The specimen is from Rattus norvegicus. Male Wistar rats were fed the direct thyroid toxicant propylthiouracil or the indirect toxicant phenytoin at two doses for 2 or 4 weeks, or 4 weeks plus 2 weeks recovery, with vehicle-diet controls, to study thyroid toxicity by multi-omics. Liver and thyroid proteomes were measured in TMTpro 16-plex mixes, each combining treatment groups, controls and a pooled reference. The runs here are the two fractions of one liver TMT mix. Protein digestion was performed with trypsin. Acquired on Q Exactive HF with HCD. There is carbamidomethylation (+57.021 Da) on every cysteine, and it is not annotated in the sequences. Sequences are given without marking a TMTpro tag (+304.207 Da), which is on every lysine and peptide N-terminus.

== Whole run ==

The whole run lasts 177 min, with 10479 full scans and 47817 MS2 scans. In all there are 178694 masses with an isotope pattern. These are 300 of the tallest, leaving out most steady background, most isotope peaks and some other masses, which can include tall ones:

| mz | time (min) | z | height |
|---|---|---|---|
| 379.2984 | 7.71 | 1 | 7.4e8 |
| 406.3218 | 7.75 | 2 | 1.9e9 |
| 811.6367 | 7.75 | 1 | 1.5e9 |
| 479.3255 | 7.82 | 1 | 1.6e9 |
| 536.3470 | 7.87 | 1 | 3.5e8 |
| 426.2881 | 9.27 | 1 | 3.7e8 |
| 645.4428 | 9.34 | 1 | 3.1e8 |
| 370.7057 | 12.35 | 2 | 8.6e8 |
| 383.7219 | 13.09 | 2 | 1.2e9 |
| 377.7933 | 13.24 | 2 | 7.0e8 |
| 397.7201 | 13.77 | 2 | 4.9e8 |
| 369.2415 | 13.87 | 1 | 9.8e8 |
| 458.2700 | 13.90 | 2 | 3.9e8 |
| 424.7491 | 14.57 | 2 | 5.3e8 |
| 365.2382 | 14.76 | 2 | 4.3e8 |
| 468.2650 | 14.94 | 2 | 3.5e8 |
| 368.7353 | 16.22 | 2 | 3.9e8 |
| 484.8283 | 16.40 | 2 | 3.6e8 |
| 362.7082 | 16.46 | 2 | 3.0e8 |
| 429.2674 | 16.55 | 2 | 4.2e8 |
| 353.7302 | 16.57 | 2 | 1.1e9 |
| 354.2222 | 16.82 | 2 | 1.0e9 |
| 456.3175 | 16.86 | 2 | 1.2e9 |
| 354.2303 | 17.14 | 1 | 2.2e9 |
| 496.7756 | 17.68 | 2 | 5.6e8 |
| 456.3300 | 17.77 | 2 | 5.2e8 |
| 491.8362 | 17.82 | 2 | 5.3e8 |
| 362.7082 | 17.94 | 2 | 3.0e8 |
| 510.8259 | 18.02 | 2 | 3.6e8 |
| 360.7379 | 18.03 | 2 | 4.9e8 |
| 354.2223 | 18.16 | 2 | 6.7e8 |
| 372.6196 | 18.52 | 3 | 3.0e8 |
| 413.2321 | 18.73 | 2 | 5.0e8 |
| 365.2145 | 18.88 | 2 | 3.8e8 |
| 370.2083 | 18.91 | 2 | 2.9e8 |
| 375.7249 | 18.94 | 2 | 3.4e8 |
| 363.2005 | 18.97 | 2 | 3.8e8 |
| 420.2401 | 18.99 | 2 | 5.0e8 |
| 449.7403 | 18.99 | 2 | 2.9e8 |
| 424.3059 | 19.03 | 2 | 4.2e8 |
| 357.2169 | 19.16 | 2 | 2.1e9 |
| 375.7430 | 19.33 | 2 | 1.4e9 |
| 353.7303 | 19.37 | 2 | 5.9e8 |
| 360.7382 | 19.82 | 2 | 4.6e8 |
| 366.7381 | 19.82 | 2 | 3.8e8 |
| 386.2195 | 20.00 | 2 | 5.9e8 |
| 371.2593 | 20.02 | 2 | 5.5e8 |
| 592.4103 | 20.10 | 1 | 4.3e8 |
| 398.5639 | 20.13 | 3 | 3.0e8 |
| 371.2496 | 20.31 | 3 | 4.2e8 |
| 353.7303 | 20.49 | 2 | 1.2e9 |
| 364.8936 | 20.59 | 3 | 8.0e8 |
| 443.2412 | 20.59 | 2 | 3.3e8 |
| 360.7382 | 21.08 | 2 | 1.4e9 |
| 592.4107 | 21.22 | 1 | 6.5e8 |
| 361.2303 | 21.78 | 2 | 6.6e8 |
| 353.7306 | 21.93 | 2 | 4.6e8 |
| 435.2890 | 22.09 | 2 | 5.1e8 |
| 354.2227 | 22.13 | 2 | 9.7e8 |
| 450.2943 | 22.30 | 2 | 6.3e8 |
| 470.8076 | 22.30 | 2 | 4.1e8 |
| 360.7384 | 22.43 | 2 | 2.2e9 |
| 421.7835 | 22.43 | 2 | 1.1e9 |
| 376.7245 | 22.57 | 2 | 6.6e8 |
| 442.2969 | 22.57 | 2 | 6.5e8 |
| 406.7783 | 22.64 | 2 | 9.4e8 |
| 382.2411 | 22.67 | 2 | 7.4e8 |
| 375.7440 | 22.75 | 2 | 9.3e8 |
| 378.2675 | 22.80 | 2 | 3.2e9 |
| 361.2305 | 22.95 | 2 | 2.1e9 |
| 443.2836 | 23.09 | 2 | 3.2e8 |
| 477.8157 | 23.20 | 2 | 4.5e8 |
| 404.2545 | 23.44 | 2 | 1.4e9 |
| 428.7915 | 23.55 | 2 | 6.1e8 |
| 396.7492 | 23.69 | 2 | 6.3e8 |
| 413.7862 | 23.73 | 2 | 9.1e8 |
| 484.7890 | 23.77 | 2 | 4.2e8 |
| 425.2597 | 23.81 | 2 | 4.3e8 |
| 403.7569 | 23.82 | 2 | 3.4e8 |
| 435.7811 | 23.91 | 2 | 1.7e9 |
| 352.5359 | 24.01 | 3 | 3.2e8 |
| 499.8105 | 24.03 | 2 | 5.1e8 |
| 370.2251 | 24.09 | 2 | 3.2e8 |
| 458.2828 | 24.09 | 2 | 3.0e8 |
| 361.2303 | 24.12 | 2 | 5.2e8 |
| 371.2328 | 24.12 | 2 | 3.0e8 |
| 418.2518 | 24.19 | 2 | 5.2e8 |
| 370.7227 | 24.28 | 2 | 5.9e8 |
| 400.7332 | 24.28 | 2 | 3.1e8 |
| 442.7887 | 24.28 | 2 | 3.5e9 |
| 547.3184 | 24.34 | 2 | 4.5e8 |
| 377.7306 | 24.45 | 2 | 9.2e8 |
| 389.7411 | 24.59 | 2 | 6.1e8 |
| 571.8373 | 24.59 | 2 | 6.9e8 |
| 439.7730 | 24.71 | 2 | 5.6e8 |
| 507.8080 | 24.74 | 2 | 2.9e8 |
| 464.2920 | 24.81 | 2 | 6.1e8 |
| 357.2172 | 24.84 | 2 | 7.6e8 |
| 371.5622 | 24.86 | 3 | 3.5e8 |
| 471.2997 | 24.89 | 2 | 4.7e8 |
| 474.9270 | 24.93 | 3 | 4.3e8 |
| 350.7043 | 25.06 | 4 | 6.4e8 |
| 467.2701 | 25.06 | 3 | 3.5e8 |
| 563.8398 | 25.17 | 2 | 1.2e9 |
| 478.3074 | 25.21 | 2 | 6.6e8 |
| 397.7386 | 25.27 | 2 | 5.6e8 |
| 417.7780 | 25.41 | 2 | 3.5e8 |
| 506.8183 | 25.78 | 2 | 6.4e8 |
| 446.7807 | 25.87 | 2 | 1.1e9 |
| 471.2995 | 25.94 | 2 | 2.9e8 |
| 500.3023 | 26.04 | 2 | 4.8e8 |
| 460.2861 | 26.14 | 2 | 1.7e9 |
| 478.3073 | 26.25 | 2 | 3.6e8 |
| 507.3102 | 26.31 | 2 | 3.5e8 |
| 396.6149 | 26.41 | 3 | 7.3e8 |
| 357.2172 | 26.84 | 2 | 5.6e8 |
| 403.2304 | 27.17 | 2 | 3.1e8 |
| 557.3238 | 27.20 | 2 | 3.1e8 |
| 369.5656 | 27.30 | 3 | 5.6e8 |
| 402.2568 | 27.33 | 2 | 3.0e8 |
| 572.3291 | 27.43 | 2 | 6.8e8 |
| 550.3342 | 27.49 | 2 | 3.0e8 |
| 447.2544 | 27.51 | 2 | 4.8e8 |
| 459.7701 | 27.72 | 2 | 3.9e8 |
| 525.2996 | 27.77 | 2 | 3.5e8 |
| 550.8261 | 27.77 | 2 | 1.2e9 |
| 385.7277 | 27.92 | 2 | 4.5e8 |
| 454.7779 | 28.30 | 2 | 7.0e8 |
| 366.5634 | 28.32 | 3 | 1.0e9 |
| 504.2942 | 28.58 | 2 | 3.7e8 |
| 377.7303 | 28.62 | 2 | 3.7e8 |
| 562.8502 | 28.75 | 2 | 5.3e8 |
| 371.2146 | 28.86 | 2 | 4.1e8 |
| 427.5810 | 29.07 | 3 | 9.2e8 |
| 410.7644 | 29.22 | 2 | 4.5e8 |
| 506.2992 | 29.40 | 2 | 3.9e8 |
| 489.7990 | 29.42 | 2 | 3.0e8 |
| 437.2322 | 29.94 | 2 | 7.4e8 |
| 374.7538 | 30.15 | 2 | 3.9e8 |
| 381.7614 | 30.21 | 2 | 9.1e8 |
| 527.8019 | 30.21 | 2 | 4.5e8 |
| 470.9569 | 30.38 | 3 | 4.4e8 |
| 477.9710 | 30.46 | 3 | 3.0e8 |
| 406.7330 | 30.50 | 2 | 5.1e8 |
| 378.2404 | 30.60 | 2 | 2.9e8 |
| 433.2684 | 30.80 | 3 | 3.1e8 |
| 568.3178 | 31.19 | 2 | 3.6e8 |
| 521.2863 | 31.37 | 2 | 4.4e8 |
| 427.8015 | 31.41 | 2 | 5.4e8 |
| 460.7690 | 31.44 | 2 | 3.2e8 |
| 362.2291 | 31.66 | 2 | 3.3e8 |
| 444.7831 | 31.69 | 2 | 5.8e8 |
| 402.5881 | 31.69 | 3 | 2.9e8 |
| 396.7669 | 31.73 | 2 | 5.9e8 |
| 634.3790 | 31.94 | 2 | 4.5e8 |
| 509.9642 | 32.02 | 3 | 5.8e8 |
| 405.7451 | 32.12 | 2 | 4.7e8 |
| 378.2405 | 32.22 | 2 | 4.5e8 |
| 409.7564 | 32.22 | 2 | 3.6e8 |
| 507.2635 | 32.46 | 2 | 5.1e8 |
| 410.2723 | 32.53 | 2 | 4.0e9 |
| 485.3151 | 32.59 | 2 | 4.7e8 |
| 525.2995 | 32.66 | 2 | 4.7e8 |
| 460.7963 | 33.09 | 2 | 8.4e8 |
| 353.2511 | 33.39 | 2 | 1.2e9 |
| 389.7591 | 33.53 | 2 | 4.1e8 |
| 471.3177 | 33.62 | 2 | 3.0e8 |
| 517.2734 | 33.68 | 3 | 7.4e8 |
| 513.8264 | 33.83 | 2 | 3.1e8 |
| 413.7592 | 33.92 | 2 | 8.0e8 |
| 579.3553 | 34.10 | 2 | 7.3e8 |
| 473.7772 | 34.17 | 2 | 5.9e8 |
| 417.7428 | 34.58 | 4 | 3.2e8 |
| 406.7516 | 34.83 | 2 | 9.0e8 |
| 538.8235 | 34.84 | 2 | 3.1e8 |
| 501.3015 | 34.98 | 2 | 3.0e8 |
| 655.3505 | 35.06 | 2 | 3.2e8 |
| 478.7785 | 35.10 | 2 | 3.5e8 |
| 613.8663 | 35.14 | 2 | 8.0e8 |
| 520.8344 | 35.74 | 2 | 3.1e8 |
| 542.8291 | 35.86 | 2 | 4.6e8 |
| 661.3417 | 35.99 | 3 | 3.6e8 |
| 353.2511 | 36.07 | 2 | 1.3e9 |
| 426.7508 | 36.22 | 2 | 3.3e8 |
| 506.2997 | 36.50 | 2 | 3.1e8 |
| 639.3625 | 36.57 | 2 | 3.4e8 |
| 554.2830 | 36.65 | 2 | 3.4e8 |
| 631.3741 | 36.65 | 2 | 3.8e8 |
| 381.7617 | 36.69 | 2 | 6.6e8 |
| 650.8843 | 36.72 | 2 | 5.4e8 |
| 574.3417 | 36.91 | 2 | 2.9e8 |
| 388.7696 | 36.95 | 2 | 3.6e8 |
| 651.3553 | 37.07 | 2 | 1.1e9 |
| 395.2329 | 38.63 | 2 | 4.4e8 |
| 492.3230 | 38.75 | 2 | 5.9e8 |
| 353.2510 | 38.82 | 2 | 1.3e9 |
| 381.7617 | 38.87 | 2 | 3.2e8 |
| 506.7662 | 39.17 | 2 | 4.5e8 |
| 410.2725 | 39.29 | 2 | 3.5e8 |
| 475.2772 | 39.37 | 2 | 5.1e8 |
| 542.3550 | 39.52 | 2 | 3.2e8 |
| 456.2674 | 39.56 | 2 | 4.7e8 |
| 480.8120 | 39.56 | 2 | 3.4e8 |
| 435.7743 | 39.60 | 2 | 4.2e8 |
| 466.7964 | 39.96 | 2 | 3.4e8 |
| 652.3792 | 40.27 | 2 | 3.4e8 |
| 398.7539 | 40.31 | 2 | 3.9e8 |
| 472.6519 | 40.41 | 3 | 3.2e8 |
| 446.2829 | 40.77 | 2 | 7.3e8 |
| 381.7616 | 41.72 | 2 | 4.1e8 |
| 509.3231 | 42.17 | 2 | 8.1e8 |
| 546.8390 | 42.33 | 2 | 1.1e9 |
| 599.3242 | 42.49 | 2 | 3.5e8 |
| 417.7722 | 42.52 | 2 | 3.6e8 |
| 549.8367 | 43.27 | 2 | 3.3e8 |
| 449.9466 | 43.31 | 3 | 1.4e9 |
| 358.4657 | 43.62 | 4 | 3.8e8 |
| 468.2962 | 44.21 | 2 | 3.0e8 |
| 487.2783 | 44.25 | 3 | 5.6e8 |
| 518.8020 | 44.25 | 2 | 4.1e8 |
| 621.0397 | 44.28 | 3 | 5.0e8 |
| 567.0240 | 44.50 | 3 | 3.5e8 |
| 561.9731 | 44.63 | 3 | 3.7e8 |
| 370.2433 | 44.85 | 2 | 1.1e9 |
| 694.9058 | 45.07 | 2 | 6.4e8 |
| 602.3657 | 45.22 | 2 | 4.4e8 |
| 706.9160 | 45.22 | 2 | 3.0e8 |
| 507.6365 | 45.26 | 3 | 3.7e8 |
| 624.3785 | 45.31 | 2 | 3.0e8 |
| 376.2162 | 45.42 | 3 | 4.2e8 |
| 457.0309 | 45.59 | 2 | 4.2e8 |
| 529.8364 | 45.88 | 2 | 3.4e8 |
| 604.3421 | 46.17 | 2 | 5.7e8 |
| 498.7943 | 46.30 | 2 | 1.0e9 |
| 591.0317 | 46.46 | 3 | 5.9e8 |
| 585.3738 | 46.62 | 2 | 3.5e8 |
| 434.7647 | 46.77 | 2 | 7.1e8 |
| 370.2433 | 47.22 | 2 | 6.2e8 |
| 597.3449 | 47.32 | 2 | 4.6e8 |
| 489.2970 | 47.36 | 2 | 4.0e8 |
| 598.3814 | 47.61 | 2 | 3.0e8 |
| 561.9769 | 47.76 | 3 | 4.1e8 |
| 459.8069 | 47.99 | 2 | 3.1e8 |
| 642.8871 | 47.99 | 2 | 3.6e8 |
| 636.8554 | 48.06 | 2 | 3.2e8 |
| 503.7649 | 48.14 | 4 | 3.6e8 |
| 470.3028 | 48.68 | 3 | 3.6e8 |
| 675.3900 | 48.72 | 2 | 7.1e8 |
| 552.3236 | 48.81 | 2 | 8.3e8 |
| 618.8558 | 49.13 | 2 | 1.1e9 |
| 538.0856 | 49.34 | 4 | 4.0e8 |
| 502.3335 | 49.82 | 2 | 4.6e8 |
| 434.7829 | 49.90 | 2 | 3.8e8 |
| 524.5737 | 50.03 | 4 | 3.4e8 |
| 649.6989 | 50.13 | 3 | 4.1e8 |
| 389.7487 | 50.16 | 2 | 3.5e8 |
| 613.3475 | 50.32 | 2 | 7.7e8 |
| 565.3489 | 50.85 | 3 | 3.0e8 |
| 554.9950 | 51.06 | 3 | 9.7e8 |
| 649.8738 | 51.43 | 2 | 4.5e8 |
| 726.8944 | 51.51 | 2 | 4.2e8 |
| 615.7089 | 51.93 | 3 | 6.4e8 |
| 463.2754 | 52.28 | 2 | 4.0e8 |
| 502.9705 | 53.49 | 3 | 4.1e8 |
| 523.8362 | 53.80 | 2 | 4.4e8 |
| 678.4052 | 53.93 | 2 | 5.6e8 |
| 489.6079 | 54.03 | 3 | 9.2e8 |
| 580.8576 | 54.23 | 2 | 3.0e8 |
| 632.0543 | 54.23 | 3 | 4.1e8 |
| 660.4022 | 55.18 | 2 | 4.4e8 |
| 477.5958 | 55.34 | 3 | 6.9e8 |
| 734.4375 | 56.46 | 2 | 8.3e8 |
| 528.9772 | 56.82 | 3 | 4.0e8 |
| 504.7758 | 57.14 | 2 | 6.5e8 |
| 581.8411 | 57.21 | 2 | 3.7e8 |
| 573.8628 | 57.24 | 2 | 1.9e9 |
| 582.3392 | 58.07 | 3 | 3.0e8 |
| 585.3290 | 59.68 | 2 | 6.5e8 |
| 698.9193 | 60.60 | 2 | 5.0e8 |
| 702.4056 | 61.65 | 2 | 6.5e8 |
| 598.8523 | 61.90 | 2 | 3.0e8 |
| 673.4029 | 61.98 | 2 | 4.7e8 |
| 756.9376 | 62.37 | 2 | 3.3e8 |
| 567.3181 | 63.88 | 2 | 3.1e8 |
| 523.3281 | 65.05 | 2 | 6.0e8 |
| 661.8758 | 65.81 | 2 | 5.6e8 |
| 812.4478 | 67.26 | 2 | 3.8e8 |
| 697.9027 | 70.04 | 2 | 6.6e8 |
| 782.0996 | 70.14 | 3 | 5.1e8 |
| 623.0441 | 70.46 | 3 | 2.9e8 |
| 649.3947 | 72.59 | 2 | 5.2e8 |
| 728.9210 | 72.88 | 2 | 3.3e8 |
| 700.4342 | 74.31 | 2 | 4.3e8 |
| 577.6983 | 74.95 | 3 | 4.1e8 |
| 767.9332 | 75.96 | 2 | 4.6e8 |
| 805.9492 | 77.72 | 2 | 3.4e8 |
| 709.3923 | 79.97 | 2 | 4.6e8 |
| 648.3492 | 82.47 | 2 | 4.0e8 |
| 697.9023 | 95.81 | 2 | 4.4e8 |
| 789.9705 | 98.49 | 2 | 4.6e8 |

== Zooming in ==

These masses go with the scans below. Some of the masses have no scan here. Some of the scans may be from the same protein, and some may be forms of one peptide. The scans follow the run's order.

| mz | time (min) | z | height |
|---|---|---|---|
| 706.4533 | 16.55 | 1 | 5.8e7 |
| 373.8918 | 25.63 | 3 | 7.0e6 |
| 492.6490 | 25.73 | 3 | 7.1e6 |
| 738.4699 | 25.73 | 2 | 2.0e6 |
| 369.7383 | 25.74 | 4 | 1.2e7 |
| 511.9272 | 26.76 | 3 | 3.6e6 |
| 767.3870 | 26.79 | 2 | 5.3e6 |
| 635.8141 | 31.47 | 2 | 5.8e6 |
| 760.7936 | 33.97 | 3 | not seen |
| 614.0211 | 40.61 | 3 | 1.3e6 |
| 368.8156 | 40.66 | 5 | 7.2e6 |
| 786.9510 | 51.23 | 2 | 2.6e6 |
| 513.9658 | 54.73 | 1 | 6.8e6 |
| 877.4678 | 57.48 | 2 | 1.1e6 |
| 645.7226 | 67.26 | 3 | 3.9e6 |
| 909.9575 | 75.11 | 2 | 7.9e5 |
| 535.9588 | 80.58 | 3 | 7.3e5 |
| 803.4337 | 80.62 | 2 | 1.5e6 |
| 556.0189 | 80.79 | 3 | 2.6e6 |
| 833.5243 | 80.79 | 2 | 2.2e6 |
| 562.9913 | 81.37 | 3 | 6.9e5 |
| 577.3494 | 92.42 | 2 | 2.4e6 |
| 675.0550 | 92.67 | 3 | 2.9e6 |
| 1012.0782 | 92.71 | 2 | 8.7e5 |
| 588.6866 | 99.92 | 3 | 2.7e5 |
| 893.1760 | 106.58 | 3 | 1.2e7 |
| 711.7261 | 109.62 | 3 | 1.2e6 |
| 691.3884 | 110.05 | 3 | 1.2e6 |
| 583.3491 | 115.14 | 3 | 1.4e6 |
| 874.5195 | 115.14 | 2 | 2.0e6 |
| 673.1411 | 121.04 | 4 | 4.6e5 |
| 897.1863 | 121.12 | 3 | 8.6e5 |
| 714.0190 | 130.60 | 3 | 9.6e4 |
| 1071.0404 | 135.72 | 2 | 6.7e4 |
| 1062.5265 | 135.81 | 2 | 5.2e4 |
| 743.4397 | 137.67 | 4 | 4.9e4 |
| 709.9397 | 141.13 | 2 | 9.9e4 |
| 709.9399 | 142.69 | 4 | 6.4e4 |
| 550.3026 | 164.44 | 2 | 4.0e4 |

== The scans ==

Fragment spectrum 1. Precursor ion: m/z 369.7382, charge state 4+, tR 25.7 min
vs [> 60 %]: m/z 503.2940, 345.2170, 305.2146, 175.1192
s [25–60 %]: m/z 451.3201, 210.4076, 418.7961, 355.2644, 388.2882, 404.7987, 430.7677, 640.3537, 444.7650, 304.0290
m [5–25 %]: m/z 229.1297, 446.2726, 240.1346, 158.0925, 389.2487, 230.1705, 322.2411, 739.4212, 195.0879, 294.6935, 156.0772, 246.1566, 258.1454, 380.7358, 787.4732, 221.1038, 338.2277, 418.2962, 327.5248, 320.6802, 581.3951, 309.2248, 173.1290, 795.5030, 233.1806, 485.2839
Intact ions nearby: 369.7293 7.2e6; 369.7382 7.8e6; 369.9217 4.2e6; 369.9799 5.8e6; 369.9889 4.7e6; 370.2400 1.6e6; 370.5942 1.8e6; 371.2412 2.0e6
Proposed peptide: KVHGSLAR
Est. probability: 0.99
Interpreted peaks: 175.1192: y1 +R, 246.1566: y2 +A, 446.2726: y4 +SL, 503.2940: y5 +G, 640.3537: y6 +H, 320.6802: y6²⁺, 739.4212: y7 +V, 418.7961: b2²⁺ +KV, 158.0925: y1-NH3, 229.1297: y2-NH3, 485.2839: y5-H2O, 240.1346: int. GSL-H2O, 258.1454: int. GSL, 305.2146: intact tag

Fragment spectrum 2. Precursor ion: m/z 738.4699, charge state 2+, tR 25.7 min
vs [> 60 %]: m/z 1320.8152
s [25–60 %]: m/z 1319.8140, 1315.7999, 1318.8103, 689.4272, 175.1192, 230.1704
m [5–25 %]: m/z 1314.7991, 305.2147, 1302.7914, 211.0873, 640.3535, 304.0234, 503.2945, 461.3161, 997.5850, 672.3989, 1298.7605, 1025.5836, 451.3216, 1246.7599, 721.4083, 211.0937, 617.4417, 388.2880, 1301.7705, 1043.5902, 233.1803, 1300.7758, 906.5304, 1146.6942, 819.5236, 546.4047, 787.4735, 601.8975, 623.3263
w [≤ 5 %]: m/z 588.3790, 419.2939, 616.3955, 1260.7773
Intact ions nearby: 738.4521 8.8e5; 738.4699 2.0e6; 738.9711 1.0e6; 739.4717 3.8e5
Same neutral mass as scan 1, at another charge and at about the same time. Recurring here: that scan's y1, y5 and y6.
Proposed peptide: KVHGSLAR
Est. probability: 0.90
Interpreted peaks: 175.1192: y1 +R, 503.2945: y5, 640.3535: y6 +H, 623.3263: y6-NH3, 721.4083: y7-H2O, 305.2147: intact tag

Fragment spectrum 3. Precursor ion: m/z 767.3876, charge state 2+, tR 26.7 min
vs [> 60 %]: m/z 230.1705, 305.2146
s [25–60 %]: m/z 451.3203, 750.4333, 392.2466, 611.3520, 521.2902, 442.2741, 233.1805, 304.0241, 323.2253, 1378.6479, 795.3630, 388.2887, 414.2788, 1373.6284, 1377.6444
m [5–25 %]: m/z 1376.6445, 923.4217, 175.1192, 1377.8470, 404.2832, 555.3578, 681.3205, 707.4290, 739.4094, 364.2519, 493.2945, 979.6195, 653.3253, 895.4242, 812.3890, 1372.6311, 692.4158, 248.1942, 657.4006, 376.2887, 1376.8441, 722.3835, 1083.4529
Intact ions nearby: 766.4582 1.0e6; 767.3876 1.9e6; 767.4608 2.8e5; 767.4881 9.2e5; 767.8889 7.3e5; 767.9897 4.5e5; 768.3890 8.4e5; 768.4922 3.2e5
Proposed peptide: SECNQCK
Est. probability: 0.99
Interpreted peaks: 451.3203: y1 +K, 611.3520: y2 +C, 739.4094: y3 +Q, 392.2466: b1 +S, 521.2902: b2 +E, 681.3205: b3 +C, 795.3630: b4 +N, 923.4217: b5 +Q, 1083.4529: b6 +C, 722.3835: y3-NH3, 364.2519: a1, 493.2945: a2, 653.3253: a3, 895.4242: a5, 305.2146: intact tag

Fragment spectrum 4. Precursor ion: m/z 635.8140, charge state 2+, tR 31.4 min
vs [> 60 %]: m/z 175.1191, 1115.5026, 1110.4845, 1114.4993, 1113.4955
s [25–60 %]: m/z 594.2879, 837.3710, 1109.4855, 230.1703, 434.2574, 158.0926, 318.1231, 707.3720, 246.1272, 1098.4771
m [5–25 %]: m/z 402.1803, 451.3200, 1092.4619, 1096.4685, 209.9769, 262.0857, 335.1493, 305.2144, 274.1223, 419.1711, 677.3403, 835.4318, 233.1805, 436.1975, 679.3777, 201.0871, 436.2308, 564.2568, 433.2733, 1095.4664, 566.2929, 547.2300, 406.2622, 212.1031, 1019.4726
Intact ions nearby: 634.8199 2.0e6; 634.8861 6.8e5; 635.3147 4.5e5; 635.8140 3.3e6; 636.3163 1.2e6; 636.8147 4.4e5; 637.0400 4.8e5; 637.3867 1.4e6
Proposed peptide: ECLQTCR
Est. probability: 0.99
Interpreted peaks: 175.1191: y1 +R, 335.1493: y2 +C, 436.1975: y3 +T, 564.2568: y4 +Q, 677.3403: y5 +L, 837.3710: y6 +C, 434.2574: b1 +E, 594.2879: b2 +C, 707.3720: b3 +L, 835.4318: b4 +Q, 158.0926: y1-NH3, 318.1231: y2-NH3, 419.1711: y3-NH3, 547.2300: y4-NH3, 406.2622: a1, 566.2929: a2, 679.3777: a3, 246.1272: int. CL-CO, 262.0857: int. TC, 274.1223: int. CL, 402.1803: int. CLQ, 305.2144: intact tag

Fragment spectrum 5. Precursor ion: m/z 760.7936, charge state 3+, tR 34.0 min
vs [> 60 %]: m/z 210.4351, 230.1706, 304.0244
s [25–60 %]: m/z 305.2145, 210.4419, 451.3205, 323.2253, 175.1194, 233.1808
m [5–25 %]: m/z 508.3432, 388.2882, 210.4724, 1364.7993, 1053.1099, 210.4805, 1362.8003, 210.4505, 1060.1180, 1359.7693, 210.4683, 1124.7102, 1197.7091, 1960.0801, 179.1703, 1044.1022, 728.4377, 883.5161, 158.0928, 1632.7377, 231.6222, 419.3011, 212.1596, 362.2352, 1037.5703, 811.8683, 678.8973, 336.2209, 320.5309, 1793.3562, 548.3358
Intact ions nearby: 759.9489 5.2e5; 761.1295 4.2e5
Proposed peptide: no confident match

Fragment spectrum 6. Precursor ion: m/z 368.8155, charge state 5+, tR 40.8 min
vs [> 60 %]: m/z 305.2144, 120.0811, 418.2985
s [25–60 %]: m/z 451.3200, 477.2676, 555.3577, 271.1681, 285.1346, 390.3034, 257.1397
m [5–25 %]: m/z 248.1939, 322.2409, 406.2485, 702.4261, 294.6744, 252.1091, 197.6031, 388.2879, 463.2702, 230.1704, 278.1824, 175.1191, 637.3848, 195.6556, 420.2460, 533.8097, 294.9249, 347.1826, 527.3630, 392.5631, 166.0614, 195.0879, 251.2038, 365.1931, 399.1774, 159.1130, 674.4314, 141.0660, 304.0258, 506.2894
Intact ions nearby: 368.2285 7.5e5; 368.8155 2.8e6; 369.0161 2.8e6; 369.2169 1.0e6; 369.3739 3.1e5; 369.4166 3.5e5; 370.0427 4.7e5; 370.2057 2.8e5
Proposed peptide: IHFHNLHGEK
Est. probability: 0.99
Interpreted peaks: 451.3200: y1 +K, 637.3848: y3 +GE, 418.2985: b1 +I, 555.3577: b2 +H, 278.1824: b2²⁺, 702.4261: b3 +F, 420.2460: b4²⁺ +H, 477.2676: b5²⁺ +N, 533.8097: b6²⁺ +L, 390.3034: a1, 527.3630: a2, 674.4314: a3, 195.0879: int. HG, 252.1091: int. HN, 257.1397: int. HF-CO, 285.1346: int. HF, 365.1931: int. HNL, 399.1774: int. FHN, 120.0811: immonium F, 305.2144: intact tag

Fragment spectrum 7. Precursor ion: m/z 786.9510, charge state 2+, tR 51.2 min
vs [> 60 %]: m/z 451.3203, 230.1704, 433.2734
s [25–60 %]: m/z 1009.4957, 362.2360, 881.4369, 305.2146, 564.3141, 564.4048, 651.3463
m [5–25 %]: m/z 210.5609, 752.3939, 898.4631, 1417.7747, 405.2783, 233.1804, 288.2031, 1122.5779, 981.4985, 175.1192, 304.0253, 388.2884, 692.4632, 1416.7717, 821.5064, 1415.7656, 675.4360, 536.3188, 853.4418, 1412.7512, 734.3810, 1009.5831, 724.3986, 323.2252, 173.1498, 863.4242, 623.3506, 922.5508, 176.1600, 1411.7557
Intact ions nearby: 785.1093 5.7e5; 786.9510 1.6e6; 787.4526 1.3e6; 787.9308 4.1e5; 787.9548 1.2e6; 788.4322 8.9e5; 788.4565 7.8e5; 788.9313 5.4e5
Proposed peptide: GAMSTEQIK
Est. probability: 0.99
Interpreted peaks: 451.3203: y1 +K, 564.4048: y2 +I, 692.4632: y3 +Q, 821.5064: y4 +E, 922.5508: y5 +T, 1009.5831: y6 +S, 362.2360: b1 +G, 433.2734: b2 +A, 564.3141: b3 +M, 651.3463: b4 +S, 752.3939: b5 +T, 881.4369: b6 +E, 1009.4957: b7 +Q, 1122.5779: b8 +I, 675.4360: y3-NH3, 734.3810: b5-H2O, 863.4242: b6-H2O, 405.2783: a2, 536.3188: a3, 623.3506: a4, 724.3986: a5, 853.4418: a6, 981.4985: a7, 305.2146: intact tag

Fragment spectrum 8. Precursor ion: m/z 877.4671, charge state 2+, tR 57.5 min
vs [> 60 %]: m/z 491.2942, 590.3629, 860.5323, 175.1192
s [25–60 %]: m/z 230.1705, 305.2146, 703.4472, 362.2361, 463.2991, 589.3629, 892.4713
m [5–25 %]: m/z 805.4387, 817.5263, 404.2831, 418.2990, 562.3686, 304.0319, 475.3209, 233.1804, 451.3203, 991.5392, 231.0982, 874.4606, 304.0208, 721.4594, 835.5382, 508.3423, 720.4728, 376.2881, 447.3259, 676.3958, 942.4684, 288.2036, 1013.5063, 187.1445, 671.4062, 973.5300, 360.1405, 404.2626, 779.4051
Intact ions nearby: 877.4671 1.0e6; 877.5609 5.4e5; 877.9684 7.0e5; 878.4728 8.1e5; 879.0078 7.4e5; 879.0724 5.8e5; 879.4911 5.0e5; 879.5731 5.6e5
Proposed peptide: unassigned

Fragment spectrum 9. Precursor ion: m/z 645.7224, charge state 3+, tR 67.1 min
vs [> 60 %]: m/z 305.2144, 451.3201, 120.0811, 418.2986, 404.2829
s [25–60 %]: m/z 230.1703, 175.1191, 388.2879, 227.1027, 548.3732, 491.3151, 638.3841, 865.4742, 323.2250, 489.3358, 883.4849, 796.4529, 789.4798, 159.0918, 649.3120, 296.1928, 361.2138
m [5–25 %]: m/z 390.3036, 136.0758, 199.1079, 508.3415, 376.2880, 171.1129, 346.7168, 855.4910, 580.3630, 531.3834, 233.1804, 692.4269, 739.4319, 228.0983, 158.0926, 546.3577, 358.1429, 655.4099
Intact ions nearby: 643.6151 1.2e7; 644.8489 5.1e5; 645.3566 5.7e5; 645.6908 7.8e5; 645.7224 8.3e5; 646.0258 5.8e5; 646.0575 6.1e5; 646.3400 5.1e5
Proposed peptide: KLENSPLGEALR
Est. probability: 0.60
Other candidates: other 0.40
Interpreted peaks: 175.1191: y1 +R, 158.0926: y1-NH3, 305.2144: intact tag

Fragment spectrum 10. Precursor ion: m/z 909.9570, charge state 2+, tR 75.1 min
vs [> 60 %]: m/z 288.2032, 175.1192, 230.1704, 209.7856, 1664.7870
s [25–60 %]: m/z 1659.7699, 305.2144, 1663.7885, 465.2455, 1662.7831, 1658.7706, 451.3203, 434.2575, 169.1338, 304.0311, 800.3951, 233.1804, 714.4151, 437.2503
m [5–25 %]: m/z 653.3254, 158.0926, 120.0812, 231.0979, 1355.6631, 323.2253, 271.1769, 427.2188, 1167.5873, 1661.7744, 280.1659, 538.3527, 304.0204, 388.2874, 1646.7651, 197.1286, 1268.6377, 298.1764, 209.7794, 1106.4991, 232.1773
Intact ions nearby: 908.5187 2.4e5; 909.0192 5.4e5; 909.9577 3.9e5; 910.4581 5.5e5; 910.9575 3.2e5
Proposed peptide: CSTFMSSPVTELR
Est. probability: 0.99
Interpreted peaks: 175.1192: y1 +R, 288.2032: y2 +L, 714.4151: y6, 465.2455: b1 +C, 653.3254: b3 +ST, 800.3951: b4 +F, 158.0926: y1-NH3, 271.1769: y2-NH3, 437.2503: a1, 280.1659: int. PVT-H2O, 298.1764: int. PVT, 427.2188: int. PVTE, 120.0812: immonium F, 305.2144: intact tag

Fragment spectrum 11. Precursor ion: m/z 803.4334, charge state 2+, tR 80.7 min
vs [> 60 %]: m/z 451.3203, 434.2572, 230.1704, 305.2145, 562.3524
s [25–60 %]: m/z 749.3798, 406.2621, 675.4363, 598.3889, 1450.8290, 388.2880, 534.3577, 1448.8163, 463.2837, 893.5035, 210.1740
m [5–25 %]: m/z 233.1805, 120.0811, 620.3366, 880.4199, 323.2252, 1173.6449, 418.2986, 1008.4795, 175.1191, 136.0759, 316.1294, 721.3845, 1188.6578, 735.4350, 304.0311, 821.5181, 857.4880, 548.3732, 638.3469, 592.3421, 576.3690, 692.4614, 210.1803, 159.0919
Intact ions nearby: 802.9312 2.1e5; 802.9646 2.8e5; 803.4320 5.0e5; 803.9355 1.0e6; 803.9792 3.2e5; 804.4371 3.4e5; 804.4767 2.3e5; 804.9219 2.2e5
Proposed peptide: EWEMQFK
Est. probability: 0.99
Interpreted peaks: 451.3203: y1 +K, 598.3889: y2 +F, 857.4880: y4 +MQ, 434.2572: b1 +E, 620.3366: b2 +W, 749.3798: b3 +E, 880.4199: b4 +M, 1008.4795: b5 +Q, 406.2621: a1, 592.3421: a2, 721.3845: a3, 120.0811: immonium F, 159.0919: immonium W, 305.2145: intact tag

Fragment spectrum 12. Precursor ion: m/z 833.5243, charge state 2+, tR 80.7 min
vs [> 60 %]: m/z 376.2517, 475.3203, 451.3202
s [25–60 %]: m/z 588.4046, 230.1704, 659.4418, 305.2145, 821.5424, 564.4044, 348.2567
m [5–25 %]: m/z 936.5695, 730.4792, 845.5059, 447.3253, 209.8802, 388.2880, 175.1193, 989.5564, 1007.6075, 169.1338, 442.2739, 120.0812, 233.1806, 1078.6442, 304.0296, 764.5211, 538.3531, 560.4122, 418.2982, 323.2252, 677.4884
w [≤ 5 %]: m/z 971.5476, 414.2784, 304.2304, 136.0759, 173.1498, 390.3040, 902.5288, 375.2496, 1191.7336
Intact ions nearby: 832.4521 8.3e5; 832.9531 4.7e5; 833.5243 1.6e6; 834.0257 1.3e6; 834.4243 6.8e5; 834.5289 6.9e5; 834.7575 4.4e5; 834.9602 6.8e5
Proposed peptide: AGLLEGGSLLK
Est. probability: 0.99
Interpreted peaks: 451.3202: y1 +K, 564.4044: y2 +L, 677.4884: y3 +L, 764.5211: y4 +S, 821.5424: y5 +G, 1007.6075: y7 +EG, 376.2517: b1 +A, 659.4418: b4 +GLL, 845.5059: b6 +EG, 902.5288: b7 +G, 989.5564: b8 +S, 971.5476: b8-H2O, 348.2567: a1, 305.2145: intact tag

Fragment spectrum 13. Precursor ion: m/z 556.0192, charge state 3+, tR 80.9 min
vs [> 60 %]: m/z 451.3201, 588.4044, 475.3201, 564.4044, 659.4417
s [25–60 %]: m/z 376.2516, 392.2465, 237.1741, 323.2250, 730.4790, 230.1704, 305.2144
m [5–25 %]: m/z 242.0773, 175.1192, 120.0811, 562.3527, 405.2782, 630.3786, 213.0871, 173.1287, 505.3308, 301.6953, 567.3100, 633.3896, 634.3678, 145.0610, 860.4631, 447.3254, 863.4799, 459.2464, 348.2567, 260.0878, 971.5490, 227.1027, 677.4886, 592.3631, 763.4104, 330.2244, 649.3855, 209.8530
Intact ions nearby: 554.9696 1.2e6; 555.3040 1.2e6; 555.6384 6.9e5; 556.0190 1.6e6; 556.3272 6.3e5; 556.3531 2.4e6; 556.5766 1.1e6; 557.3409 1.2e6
Same neutral mass as scan 12, in a different charge state and at about the same time. Shared peaks include that scan's b1, b4, y1, y2 and y3.
Proposed peptide: AGLLEGGSLLK
Est. probability: 0.99
Interpreted peaks: 451.3201: y1 +K, 564.4044: y2 +L, 677.4886: y3 +L, 376.2516: b1 +A, 659.4417: b4 +GLL, 971.5490: b8-H2O, 348.2567: a1, 405.2782: a2, 305.2144: intact tag

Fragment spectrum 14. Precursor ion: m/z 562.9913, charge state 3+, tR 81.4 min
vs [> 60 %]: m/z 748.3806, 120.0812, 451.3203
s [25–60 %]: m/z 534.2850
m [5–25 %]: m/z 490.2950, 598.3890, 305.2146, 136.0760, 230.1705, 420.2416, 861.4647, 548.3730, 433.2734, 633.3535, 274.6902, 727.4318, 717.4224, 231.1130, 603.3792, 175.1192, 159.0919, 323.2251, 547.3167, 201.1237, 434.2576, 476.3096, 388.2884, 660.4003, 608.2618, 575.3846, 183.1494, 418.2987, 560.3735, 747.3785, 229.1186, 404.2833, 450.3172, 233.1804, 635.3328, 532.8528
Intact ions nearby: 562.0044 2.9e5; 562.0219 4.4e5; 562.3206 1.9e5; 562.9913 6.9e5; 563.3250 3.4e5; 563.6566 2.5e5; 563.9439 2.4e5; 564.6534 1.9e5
Proposed peptide: DNVDLVEFK
Est. probability: 0.99
Interpreted peaks: 451.3203: y1 +K, 598.3890: y2 +F, 727.4318: y3 +E, 420.2416: b1 +D, 534.2850: b2 +N, 633.3535: b3 +V, 748.3806: b4 +D, 861.4647: b5 +L, 201.1237: int. DL-CO, 229.1186: int. DL, 120.0812: immonium F, 305.2146: intact tag

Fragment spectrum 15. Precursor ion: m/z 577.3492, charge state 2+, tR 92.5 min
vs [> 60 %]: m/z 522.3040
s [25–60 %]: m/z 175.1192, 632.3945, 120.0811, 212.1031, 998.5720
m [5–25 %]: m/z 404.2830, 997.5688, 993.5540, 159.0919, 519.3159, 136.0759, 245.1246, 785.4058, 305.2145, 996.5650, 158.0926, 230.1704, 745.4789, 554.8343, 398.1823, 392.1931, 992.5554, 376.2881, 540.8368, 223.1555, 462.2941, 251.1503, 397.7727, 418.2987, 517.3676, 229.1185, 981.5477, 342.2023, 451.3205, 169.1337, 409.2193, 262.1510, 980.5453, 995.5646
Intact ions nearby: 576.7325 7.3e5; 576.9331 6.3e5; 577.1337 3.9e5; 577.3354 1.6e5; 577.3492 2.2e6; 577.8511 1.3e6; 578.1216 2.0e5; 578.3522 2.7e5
Proposed peptide: VLDLFSR
Est. probability: 0.99
Interpreted peaks: 175.1192: y1 +R, 262.1510: y2 +S, 409.2193: y3 +F, 522.3040: y4 +L, 404.2830: b1 +V, 517.3676: b2 +L, 632.3945: b3 +D, 745.4789: b4 +L, 158.0926: y1-NH3, 245.1246: y2-NH3, 392.1931: y3-NH3, 376.2881: a1, 229.1185: int. LD, 342.2023: int. LDL, 120.0811: immonium F, 305.2145: intact tag

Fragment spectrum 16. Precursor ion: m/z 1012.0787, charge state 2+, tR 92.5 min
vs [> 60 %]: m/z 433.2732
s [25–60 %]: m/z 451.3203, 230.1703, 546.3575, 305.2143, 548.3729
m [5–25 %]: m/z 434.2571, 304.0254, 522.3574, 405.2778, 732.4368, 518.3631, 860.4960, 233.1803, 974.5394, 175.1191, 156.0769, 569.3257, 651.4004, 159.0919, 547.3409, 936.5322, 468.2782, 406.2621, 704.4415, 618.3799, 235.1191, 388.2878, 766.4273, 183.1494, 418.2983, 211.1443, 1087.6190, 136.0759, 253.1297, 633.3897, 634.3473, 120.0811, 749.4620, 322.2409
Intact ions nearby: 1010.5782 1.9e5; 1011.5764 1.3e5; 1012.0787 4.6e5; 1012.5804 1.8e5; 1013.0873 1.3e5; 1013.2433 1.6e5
Proposed peptide: QIWQNLGLDEAK
Est. probability: 0.99
Interpreted peaks: 451.3203: y1 +K, 522.3574: y2 +A, 651.4004: y3 +E, 766.4273: y4 +D, 936.5322: y6 +GL, 433.2732: b1 +Q, 546.3575: b2 +I, 732.4368: b3 +W, 860.4960: b4 +Q, 974.5394: b5 +N, 1087.6190: b6 +L, 633.3897: y3-H2O, 405.2778: a1, 518.3631: a2, 704.4415: a3, 159.0919: immonium W, 305.2143: intact tag

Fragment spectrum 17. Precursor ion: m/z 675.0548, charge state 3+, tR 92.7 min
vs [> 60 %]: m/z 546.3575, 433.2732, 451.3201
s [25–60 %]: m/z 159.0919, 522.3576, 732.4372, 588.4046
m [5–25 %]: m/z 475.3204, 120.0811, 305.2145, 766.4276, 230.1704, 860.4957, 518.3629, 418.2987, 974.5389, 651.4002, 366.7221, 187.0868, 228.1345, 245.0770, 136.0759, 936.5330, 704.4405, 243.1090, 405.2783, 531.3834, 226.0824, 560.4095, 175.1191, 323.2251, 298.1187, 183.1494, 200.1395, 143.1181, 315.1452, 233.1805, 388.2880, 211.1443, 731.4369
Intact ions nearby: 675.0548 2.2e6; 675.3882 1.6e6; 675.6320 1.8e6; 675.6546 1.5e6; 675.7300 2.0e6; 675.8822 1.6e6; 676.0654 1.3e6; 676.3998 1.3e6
The same neutral mass as scan 16, in a different charge state and at about the same time. Shared peaks include that scan's b3, b4, b5, y1, y2, y3, y4 and y6.
Proposed peptide: QIWQNLGLDEAK
Est. probability: 0.99
Interpreted peaks: 451.3201: y1 +K, 522.3576: y2 +A, 651.4002: y3 +E, 766.4276: y4 +D, 936.5330: y6 +GL, 433.2732: b1 +Q, 546.3575: b2 +I, 732.4372: b3 +W, 860.4957: b4 +Q, 974.5389: b5 +N, 405.2783: a1, 518.3629: a2, 704.4405: a3, 200.1395: int. NL-CO, 228.1345: int. NL, 243.1090: int. QN, 245.0770: int. DE, 315.1452: int. WQ, 159.0919: immonium W, 305.2145: intact tag

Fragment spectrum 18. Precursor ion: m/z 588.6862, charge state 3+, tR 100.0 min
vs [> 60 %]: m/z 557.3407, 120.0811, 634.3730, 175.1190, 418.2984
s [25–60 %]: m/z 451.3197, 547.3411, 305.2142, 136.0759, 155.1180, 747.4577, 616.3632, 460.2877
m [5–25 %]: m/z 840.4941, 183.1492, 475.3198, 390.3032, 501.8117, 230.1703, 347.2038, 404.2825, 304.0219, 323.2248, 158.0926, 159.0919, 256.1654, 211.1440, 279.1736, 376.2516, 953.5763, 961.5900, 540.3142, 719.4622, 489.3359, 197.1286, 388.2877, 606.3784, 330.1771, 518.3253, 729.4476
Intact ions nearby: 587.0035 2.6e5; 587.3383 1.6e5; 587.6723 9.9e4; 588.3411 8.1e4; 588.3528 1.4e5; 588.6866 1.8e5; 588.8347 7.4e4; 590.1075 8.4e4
Proposed peptide: IESILM(ox)SLPLTAR
Est. probability: 0.90
Interpreted peaks: 175.1190: y1 +R, 347.2038: y3 +TA, 460.2877: y4 +L, 557.3407: y5 +P, 279.1736: y5²⁺, 418.2984: b1 +I, 547.3411: b2 +E, 634.3730: b3 +S, 747.4577: b4 +I, 158.0926: y1-NH3, 330.1771: y3-NH3, 540.3142: y5-NH3, 840.4941: y8-CH4SO, 953.5763: y9-CH4SO, 616.3632: b3-H2O, 729.4476: b4-H2O, 390.3032: a1, 606.3784: a3, 719.4622: a4, 183.1492: int. LP-CO, 211.1440: int. LP, 305.2142: intact tag

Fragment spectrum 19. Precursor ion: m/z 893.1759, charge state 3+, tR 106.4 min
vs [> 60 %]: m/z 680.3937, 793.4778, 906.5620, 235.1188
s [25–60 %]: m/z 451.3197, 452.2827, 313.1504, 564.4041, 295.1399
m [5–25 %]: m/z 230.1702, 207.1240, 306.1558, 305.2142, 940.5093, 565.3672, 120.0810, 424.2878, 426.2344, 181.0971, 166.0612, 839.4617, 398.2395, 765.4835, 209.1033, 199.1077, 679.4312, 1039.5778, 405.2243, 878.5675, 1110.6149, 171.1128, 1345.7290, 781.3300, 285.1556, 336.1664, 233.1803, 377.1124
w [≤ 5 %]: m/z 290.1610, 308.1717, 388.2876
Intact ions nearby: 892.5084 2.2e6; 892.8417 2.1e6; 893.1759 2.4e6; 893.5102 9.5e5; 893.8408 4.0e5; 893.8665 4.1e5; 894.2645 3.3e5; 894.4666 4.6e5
Proposed peptide: IIPENSHYSLRNRIDNK
Est. probability: 0.30
Other candidates: other 0.70
Interpreted peaks: 451.3197: y1 +K, 565.3672: y2 +N, 680.3937: y3 +D, 793.4778: y4 +I, 1345.7290: b9, 305.2142: intact tag

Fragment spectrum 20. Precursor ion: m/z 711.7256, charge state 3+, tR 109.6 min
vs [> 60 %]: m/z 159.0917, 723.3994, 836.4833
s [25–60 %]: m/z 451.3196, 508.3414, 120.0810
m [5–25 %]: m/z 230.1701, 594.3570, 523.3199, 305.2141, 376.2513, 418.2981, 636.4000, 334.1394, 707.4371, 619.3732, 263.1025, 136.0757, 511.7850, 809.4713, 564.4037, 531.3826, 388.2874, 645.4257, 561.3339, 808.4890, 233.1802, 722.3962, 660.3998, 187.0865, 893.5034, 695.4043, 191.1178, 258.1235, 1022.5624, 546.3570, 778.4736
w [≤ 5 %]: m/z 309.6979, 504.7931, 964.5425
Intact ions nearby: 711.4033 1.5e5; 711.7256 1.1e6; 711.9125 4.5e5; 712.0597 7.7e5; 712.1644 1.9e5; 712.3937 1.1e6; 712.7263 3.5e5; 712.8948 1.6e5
Proposed peptide: AFAELWAFDAAQGK
Est. probability: 0.99
Interpreted peaks: 451.3196: y1 +K, 508.3414: y2 +G, 636.4000: y3 +Q, 707.4371: y4 +A, 778.4736: y5 +A, 893.5034: y6 +D, 376.2513: b1 +A, 523.3199: b2 +F, 594.3570: b3 +A, 723.3994: b4 +E, 836.4833: b5 +L, 1022.5624: b6 +W, 619.3732: y3-NH3, 511.7850: y7-H2O²⁺, 695.4043: a4, 808.4890: a5, 258.1235: int. WA, 263.1025: int. FD, 334.1394: int. AFD, 120.0810: immonium F, 159.0917: immonium W, 305.2141: intact tag

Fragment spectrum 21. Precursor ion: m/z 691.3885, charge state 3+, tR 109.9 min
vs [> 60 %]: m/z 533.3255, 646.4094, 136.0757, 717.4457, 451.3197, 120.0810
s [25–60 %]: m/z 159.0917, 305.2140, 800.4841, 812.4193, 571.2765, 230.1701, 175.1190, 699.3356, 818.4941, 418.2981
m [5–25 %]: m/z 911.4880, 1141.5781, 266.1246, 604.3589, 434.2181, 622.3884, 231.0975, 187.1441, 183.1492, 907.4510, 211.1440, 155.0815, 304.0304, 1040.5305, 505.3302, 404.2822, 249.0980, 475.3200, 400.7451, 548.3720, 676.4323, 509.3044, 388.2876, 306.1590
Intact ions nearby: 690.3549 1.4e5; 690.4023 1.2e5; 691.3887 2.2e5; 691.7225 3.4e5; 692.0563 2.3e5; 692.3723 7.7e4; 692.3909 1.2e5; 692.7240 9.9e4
Proposed peptide: LDLATLTEVLQHQMR
Est. probability: 0.99
Interpreted peaks: 175.1190: y1 +R, 306.1590: y2 +M, 434.2181: y3 +Q, 571.2765: y4 +H, 699.3356: y5 +Q, 812.4193: y6 +L, 911.4880: y7 +V, 1040.5305: y8 +E, 1141.5781: y9 +T, 418.2981: b1 +L, 533.3255: b2 +D, 646.4094: b3 +L, 717.4457: b4 +A, 818.4941: b5 +T, 800.4841: b5-H2O, 505.3302: a2, 231.0975: int. TE, 266.1246: int. QH, 305.2140: intact tag

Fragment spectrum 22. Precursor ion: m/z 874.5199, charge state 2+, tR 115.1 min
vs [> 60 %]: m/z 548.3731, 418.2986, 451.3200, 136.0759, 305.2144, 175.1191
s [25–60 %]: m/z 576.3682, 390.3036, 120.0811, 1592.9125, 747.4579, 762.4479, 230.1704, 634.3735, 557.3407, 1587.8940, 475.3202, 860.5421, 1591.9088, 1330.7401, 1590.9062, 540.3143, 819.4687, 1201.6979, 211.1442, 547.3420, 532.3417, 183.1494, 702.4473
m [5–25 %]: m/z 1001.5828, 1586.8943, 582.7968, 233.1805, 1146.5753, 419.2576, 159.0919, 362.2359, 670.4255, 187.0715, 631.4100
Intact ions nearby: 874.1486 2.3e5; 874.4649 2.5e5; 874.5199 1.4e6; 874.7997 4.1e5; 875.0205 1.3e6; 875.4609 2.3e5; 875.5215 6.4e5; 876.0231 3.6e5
Compared with scan 18, the neutral mass is about 16.01 Da lighter. The peaks in common include that scan's b1, b2, b3, b4, y1 and y5.
Proposed peptide: IESILMSLPLTAR
Est. probability: 0.99
Interpreted peaks: 175.1191: y1 +R, 557.3407: y5, 670.4255: y6 +L, 1001.5828: y9 +LMS, 1201.6979: y11 +SI, 1330.7401: y12 +E, 418.2986: b1 +I, 547.3420: b2 +E, 634.3735: b3 +S, 747.4579: b4 +I, 860.5421: b5 +L, 540.3143: y5-NH3, 390.3036: a1, 305.2144: intact tag

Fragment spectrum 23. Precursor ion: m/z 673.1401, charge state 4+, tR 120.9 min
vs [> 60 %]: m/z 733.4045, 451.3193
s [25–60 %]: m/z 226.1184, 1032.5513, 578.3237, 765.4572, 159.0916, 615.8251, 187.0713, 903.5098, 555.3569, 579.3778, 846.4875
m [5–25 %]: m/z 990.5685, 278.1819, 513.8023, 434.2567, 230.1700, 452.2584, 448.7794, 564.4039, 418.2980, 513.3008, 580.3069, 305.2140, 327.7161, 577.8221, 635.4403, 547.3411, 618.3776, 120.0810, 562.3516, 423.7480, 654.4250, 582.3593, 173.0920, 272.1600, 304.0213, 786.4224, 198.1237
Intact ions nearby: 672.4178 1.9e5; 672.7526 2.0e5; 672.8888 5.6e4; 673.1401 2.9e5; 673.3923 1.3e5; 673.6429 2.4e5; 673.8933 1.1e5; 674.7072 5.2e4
Proposed peptide: EIADLGEVLATAVIPQWQK
Est. probability: 0.99
Interpreted peaks: 451.3193: y1 +K, 579.3778: y2 +Q, 765.4572: y3 +W, 990.5685: y5 +PQ, 434.2567: b1 +E, 547.3411: b2 +I, 618.3776: b3 +A, 733.4045: b4 +D, 846.4875: b5 +L, 903.5098: b6 +G, 1032.5513: b7 +E, 562.3516: y2-NH3, 173.0920: int. AT, 187.0713: int. AD, 198.1237: int. PQ-CO, 226.1184: int. PQ, 272.1600: int. TAV, 159.0916: immonium W, 305.2140: intact tag

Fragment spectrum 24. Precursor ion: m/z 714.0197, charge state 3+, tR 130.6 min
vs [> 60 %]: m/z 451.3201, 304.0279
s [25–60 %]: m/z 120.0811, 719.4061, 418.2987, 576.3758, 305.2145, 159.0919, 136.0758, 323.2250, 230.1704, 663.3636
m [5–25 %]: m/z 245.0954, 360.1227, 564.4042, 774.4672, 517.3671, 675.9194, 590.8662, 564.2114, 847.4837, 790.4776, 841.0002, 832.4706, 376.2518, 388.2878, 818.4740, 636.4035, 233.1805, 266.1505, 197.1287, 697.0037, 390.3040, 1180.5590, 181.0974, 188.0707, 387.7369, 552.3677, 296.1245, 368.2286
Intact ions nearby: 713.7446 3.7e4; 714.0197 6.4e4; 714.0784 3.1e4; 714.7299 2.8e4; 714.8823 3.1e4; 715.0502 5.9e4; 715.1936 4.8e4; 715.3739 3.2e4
Proposed peptide: LWDVSCDLLGLPM(ox)DW
Est. probability: 0.90
Interpreted peaks: 564.2114: y4, 418.2987: b1 +L, 719.4061: b3 +WD, 818.4740: b4 +V, 1180.5590: b7 +SCD, 390.3040: a1, 790.4776: a4, 360.1227: int. PM(ox)D, 159.0919: immonium W, 305.2145: intact tag

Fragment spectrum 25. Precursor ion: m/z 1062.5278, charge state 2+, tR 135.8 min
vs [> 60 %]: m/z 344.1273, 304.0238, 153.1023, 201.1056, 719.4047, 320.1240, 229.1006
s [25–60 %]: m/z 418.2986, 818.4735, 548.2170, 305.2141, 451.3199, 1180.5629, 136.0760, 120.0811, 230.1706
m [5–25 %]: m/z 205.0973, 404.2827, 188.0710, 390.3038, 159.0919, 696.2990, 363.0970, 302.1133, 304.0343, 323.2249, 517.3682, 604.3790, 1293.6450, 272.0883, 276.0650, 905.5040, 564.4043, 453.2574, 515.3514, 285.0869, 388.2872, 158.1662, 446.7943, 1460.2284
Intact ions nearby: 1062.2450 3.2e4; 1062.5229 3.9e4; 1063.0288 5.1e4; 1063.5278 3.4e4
Against scan 24, the neutral mass is about 16.00 Da lighter. Shared peaks include that scan's b1, b3, b4 and b7. Moved by the same mass: scan 24's y4 to 548.2170.
Proposed peptide: LWDVSCDLLGLPMDW
Est. probability: 0.99
Interpreted peaks: 205.0973: y1 +W, 320.1240: y2 +D, 548.2170: y4 +PM, 418.2986: b1 +L, 604.3790: b2 +W, 719.4047: b3 +D, 818.4735: b4 +V, 905.5040: b5 +S, 1180.5629: b7 +CD, 1293.6450: b8 +L, 302.1133: y2-H2O, 390.3038: a1, 344.1273: int. PMD, 363.0970: int. SCD, 159.0919: immonium W, 305.2141: intact tag

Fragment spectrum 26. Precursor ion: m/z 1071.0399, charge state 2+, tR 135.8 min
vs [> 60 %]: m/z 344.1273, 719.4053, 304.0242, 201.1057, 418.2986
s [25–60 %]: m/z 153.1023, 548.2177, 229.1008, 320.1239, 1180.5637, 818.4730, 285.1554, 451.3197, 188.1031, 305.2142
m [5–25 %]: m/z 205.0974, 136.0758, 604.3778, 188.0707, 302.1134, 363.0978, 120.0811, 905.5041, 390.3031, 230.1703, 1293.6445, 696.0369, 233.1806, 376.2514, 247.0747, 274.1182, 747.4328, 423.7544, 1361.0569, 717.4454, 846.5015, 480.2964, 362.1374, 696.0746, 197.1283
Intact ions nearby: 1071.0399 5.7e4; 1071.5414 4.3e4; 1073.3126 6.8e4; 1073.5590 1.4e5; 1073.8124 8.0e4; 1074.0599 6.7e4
Proposed peptide: LWDVSCDLLGLPM(ox)DW isolated at M+1
Est. probability: 0.90
Interpreted peaks: 205.0974: y1 +W, 320.1239: y2 +D, 418.2986: b1 +L, 604.3778: b2 +W, 719.4053: b3 +D, 818.4730: b4 +V, 905.5041: b5 +S, 1180.5637: b7 +CD, 1293.6445: b8 +L, 302.1134: y2-H2O, 390.3031: a1, 363.0978: int. SCD, 305.2142: intact tag

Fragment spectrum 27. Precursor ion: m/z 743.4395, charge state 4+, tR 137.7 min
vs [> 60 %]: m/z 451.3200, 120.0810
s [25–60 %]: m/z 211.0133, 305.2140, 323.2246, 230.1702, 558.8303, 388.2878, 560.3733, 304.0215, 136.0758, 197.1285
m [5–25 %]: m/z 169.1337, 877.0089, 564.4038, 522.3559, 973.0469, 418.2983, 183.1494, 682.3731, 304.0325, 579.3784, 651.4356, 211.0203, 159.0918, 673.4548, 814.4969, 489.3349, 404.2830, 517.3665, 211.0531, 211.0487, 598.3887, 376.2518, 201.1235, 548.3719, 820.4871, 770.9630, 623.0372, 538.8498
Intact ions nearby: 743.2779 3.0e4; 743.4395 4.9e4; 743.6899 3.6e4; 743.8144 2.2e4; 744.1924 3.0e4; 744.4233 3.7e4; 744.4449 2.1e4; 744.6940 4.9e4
Proposed peptide: YESKPLLTAFADIVYSLK
Est. probability: 0.90
Interpreted peaks: 451.3200: y1 +K, 564.4038: y2 +L, 651.4356: y3 +S, 814.4969: y4 +Y, 558.8303: b4²⁺, 770.9630: b8²⁺, 973.0469: b12²⁺, 120.0810: immonium F, 136.0758: immonium Y, 305.2140: intact tag

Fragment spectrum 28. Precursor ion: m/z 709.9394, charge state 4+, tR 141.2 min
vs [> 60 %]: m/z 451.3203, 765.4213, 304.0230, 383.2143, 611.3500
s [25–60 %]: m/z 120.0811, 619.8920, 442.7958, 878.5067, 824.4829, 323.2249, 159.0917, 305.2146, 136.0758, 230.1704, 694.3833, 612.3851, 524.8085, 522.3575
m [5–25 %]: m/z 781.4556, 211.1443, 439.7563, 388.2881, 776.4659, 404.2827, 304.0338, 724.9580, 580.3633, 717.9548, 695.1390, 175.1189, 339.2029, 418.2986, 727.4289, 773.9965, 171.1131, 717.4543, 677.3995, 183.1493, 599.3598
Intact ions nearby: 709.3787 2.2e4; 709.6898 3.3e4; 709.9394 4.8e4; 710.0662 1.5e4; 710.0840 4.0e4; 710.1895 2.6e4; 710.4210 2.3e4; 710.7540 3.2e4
Proposed peptide: LEAM(ox)KTLATLKQEK
Est. probability: 0.75
Other candidates: other 0.25
Interpreted peaks: 451.3203: y1 +K, 580.3633: y2 +E, 418.2986: b1 +L, 765.4213: b4 +EAM(ox), 599.3598: b5²⁺ +K, 305.2146: intact tag

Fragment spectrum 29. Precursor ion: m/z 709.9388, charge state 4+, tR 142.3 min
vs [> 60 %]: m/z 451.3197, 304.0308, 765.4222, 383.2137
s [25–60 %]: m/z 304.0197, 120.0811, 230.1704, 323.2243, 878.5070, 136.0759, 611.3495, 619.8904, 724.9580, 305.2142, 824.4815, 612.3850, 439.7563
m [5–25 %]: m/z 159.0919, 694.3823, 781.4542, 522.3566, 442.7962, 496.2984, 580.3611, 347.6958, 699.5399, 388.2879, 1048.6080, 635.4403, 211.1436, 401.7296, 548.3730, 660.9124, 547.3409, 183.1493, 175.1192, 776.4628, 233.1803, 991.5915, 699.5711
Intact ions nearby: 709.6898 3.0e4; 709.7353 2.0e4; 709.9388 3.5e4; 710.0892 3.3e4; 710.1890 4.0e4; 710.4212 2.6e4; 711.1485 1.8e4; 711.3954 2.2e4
Proposed peptide: LEAM(ox)KTLATLKQEK
Est. probability: 0.55
Other candidates: other 0.45
Interpreted peaks: 451.3197: y1 +K, 580.3611: y2 +E, 547.3409: b2 +LE, 765.4222: b4 +AM(ox), 305.2142: intact tag
Looks chimeric with: FGANAILGVSLAVCK [z=3] - 611.3495: y2, 694.3823: b4, 781.4542: y4, 878.5070: b6, 991.5915: b7, 1048.6080: b8

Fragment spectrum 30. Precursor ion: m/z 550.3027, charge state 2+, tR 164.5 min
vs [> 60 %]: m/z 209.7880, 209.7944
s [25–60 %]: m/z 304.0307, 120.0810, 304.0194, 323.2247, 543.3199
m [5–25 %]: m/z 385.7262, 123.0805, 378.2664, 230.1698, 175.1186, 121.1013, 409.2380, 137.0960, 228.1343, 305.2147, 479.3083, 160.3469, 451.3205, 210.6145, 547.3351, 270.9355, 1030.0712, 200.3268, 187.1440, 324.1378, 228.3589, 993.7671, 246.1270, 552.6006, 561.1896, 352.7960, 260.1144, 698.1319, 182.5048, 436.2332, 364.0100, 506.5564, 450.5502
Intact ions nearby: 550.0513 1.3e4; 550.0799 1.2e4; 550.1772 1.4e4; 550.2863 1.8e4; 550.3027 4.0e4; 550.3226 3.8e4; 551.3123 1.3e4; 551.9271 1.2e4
Proposed peptide: unidentified

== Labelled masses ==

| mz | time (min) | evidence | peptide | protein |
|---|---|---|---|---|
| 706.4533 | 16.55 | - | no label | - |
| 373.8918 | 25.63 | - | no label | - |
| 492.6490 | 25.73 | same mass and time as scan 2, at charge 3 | KVHGSLAR | Fau |
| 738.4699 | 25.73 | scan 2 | KVHGSLAR | Fau |
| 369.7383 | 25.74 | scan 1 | KVHGSLAR | Fau |
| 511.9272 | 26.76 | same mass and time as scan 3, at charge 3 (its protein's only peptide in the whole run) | SECNQCK | Fus (rests on one peptide) |
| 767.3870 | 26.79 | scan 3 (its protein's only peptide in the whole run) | SECNQCK | Fus (rests on one peptide) |
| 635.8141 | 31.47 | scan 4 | ECLQTCR | Ambp |
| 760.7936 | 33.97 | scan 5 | no label | - |
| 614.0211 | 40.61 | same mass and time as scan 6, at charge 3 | IHFHNLHGEK | RCG62303, isoform CRA_b (A6HCG8) |
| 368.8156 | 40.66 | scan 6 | IHFHNLHGEK | RCG62303, isoform CRA_b (A6HCG8) |
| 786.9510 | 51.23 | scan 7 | GAMSTEQIK | Aars1 |
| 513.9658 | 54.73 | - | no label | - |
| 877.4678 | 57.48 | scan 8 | no label | - |
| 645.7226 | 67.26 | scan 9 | KLENSPLGEALR (uncertain) | Ociad1, if the peptide is right |
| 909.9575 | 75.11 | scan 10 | CSTFMSSPVTELR | Cpox |
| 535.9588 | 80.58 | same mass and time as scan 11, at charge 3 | EWEMQFK | Pgrmc2 |
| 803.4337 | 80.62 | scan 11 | EWEMQFK | Pgrmc2 |
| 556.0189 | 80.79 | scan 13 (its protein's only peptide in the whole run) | AGLLEGGSLLK | Wdr72 (rests on one peptide) |
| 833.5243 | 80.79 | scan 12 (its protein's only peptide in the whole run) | AGLLEGGSLLK | Wdr72 (rests on one peptide) |
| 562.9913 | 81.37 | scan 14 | DNVDLVEFK | Nat1 |
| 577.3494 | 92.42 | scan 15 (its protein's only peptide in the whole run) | VLDLFSR | Nat8f2 (rests on one peptide) |
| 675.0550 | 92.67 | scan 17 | QIWQNLGLDEAK | Aars1 |
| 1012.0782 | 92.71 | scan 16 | QIWQNLGLDEAK | Aars1 |
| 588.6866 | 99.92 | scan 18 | IESILM(ox)SLPLTAR | Cpox |
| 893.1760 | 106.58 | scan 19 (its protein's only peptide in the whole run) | IIPENSHYSLRNRIDNK (only a guess) | Tgap1l11, if the peptide is right (rests on one peptide) |
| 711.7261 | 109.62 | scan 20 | AFAELWAFDAAQGK | Ambp |
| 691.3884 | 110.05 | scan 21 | LDLATLTEVLQHQMR | Nat1 |
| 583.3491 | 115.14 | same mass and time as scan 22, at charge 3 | IESILMSLPLTAR | Cpox |
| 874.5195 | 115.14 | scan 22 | IESILMSLPLTAR | Cpox |
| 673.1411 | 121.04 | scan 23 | EIADLGEVLATAVIPQWQK | Aars1 |
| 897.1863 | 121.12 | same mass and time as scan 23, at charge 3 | EIADLGEVLATAVIPQWQK | Aars1 |
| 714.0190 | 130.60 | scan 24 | LWDVSCDLLGLPM(ox)DW | RCG62303, isoform CRA_b (A6HCG8) |
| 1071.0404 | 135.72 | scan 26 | LWDVSCDLLGLPM(ox)DW isolated at M+1 | RCG62303, isoform CRA_b (A6HCG8) |
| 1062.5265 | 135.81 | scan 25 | LWDVSCDLLGLPMDW | RCG62303, isoform CRA_b (A6HCG8) |
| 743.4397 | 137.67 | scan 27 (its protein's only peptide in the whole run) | YESKPLLTAFADIVYSLK | Fads1 (rests on one peptide) |
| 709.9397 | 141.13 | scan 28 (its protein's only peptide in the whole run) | LEAM(ox)KTLATLKQEK (uncertain) | Mtrr, if the peptide is right (rests on one peptide) |
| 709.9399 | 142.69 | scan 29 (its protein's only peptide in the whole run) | LEAM(ox)KTLATLKQEK (uncertain) | Mtrr, if the peptide is right (rests on one peptide) |
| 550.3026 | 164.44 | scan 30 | no label | - |

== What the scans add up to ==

- Scans 4 and 20: 2 peptides of Protein AMBP (Ambp, Q64240). These scans cover residues 275-281 and 297-310 of its 349 residues.
- Scans 6, 24, 25 and 26: 2 peptides of RCG62303, isoform CRA_b (rCG_62303, A6HCG8). These scans cover residues 111-120 and 231-245 of its 245 residues.
- Scans 7, 16, 17 and 23: 3 peptides of Alanine--tRNA ligase, cytoplasmic (Aars1, P50475). These scans cover residues 154-165, 642-650 and 794-812 of its 968 residues.
- Scans 10, 18 and 22: 2 peptides of Oxygen-dependent coproporphyrinogen-III oxidase, mitochondrial (Cpox, Q3B7D0). These scans cover residues 116-128 and 403-415 of its 443 residues.
- Scans 14 and 21: 2 peptides of Arylamine N-acetyltransferase 1 (Nat1, P50297). These scans cover residues 19-33 and 248-256 of its 290 residues.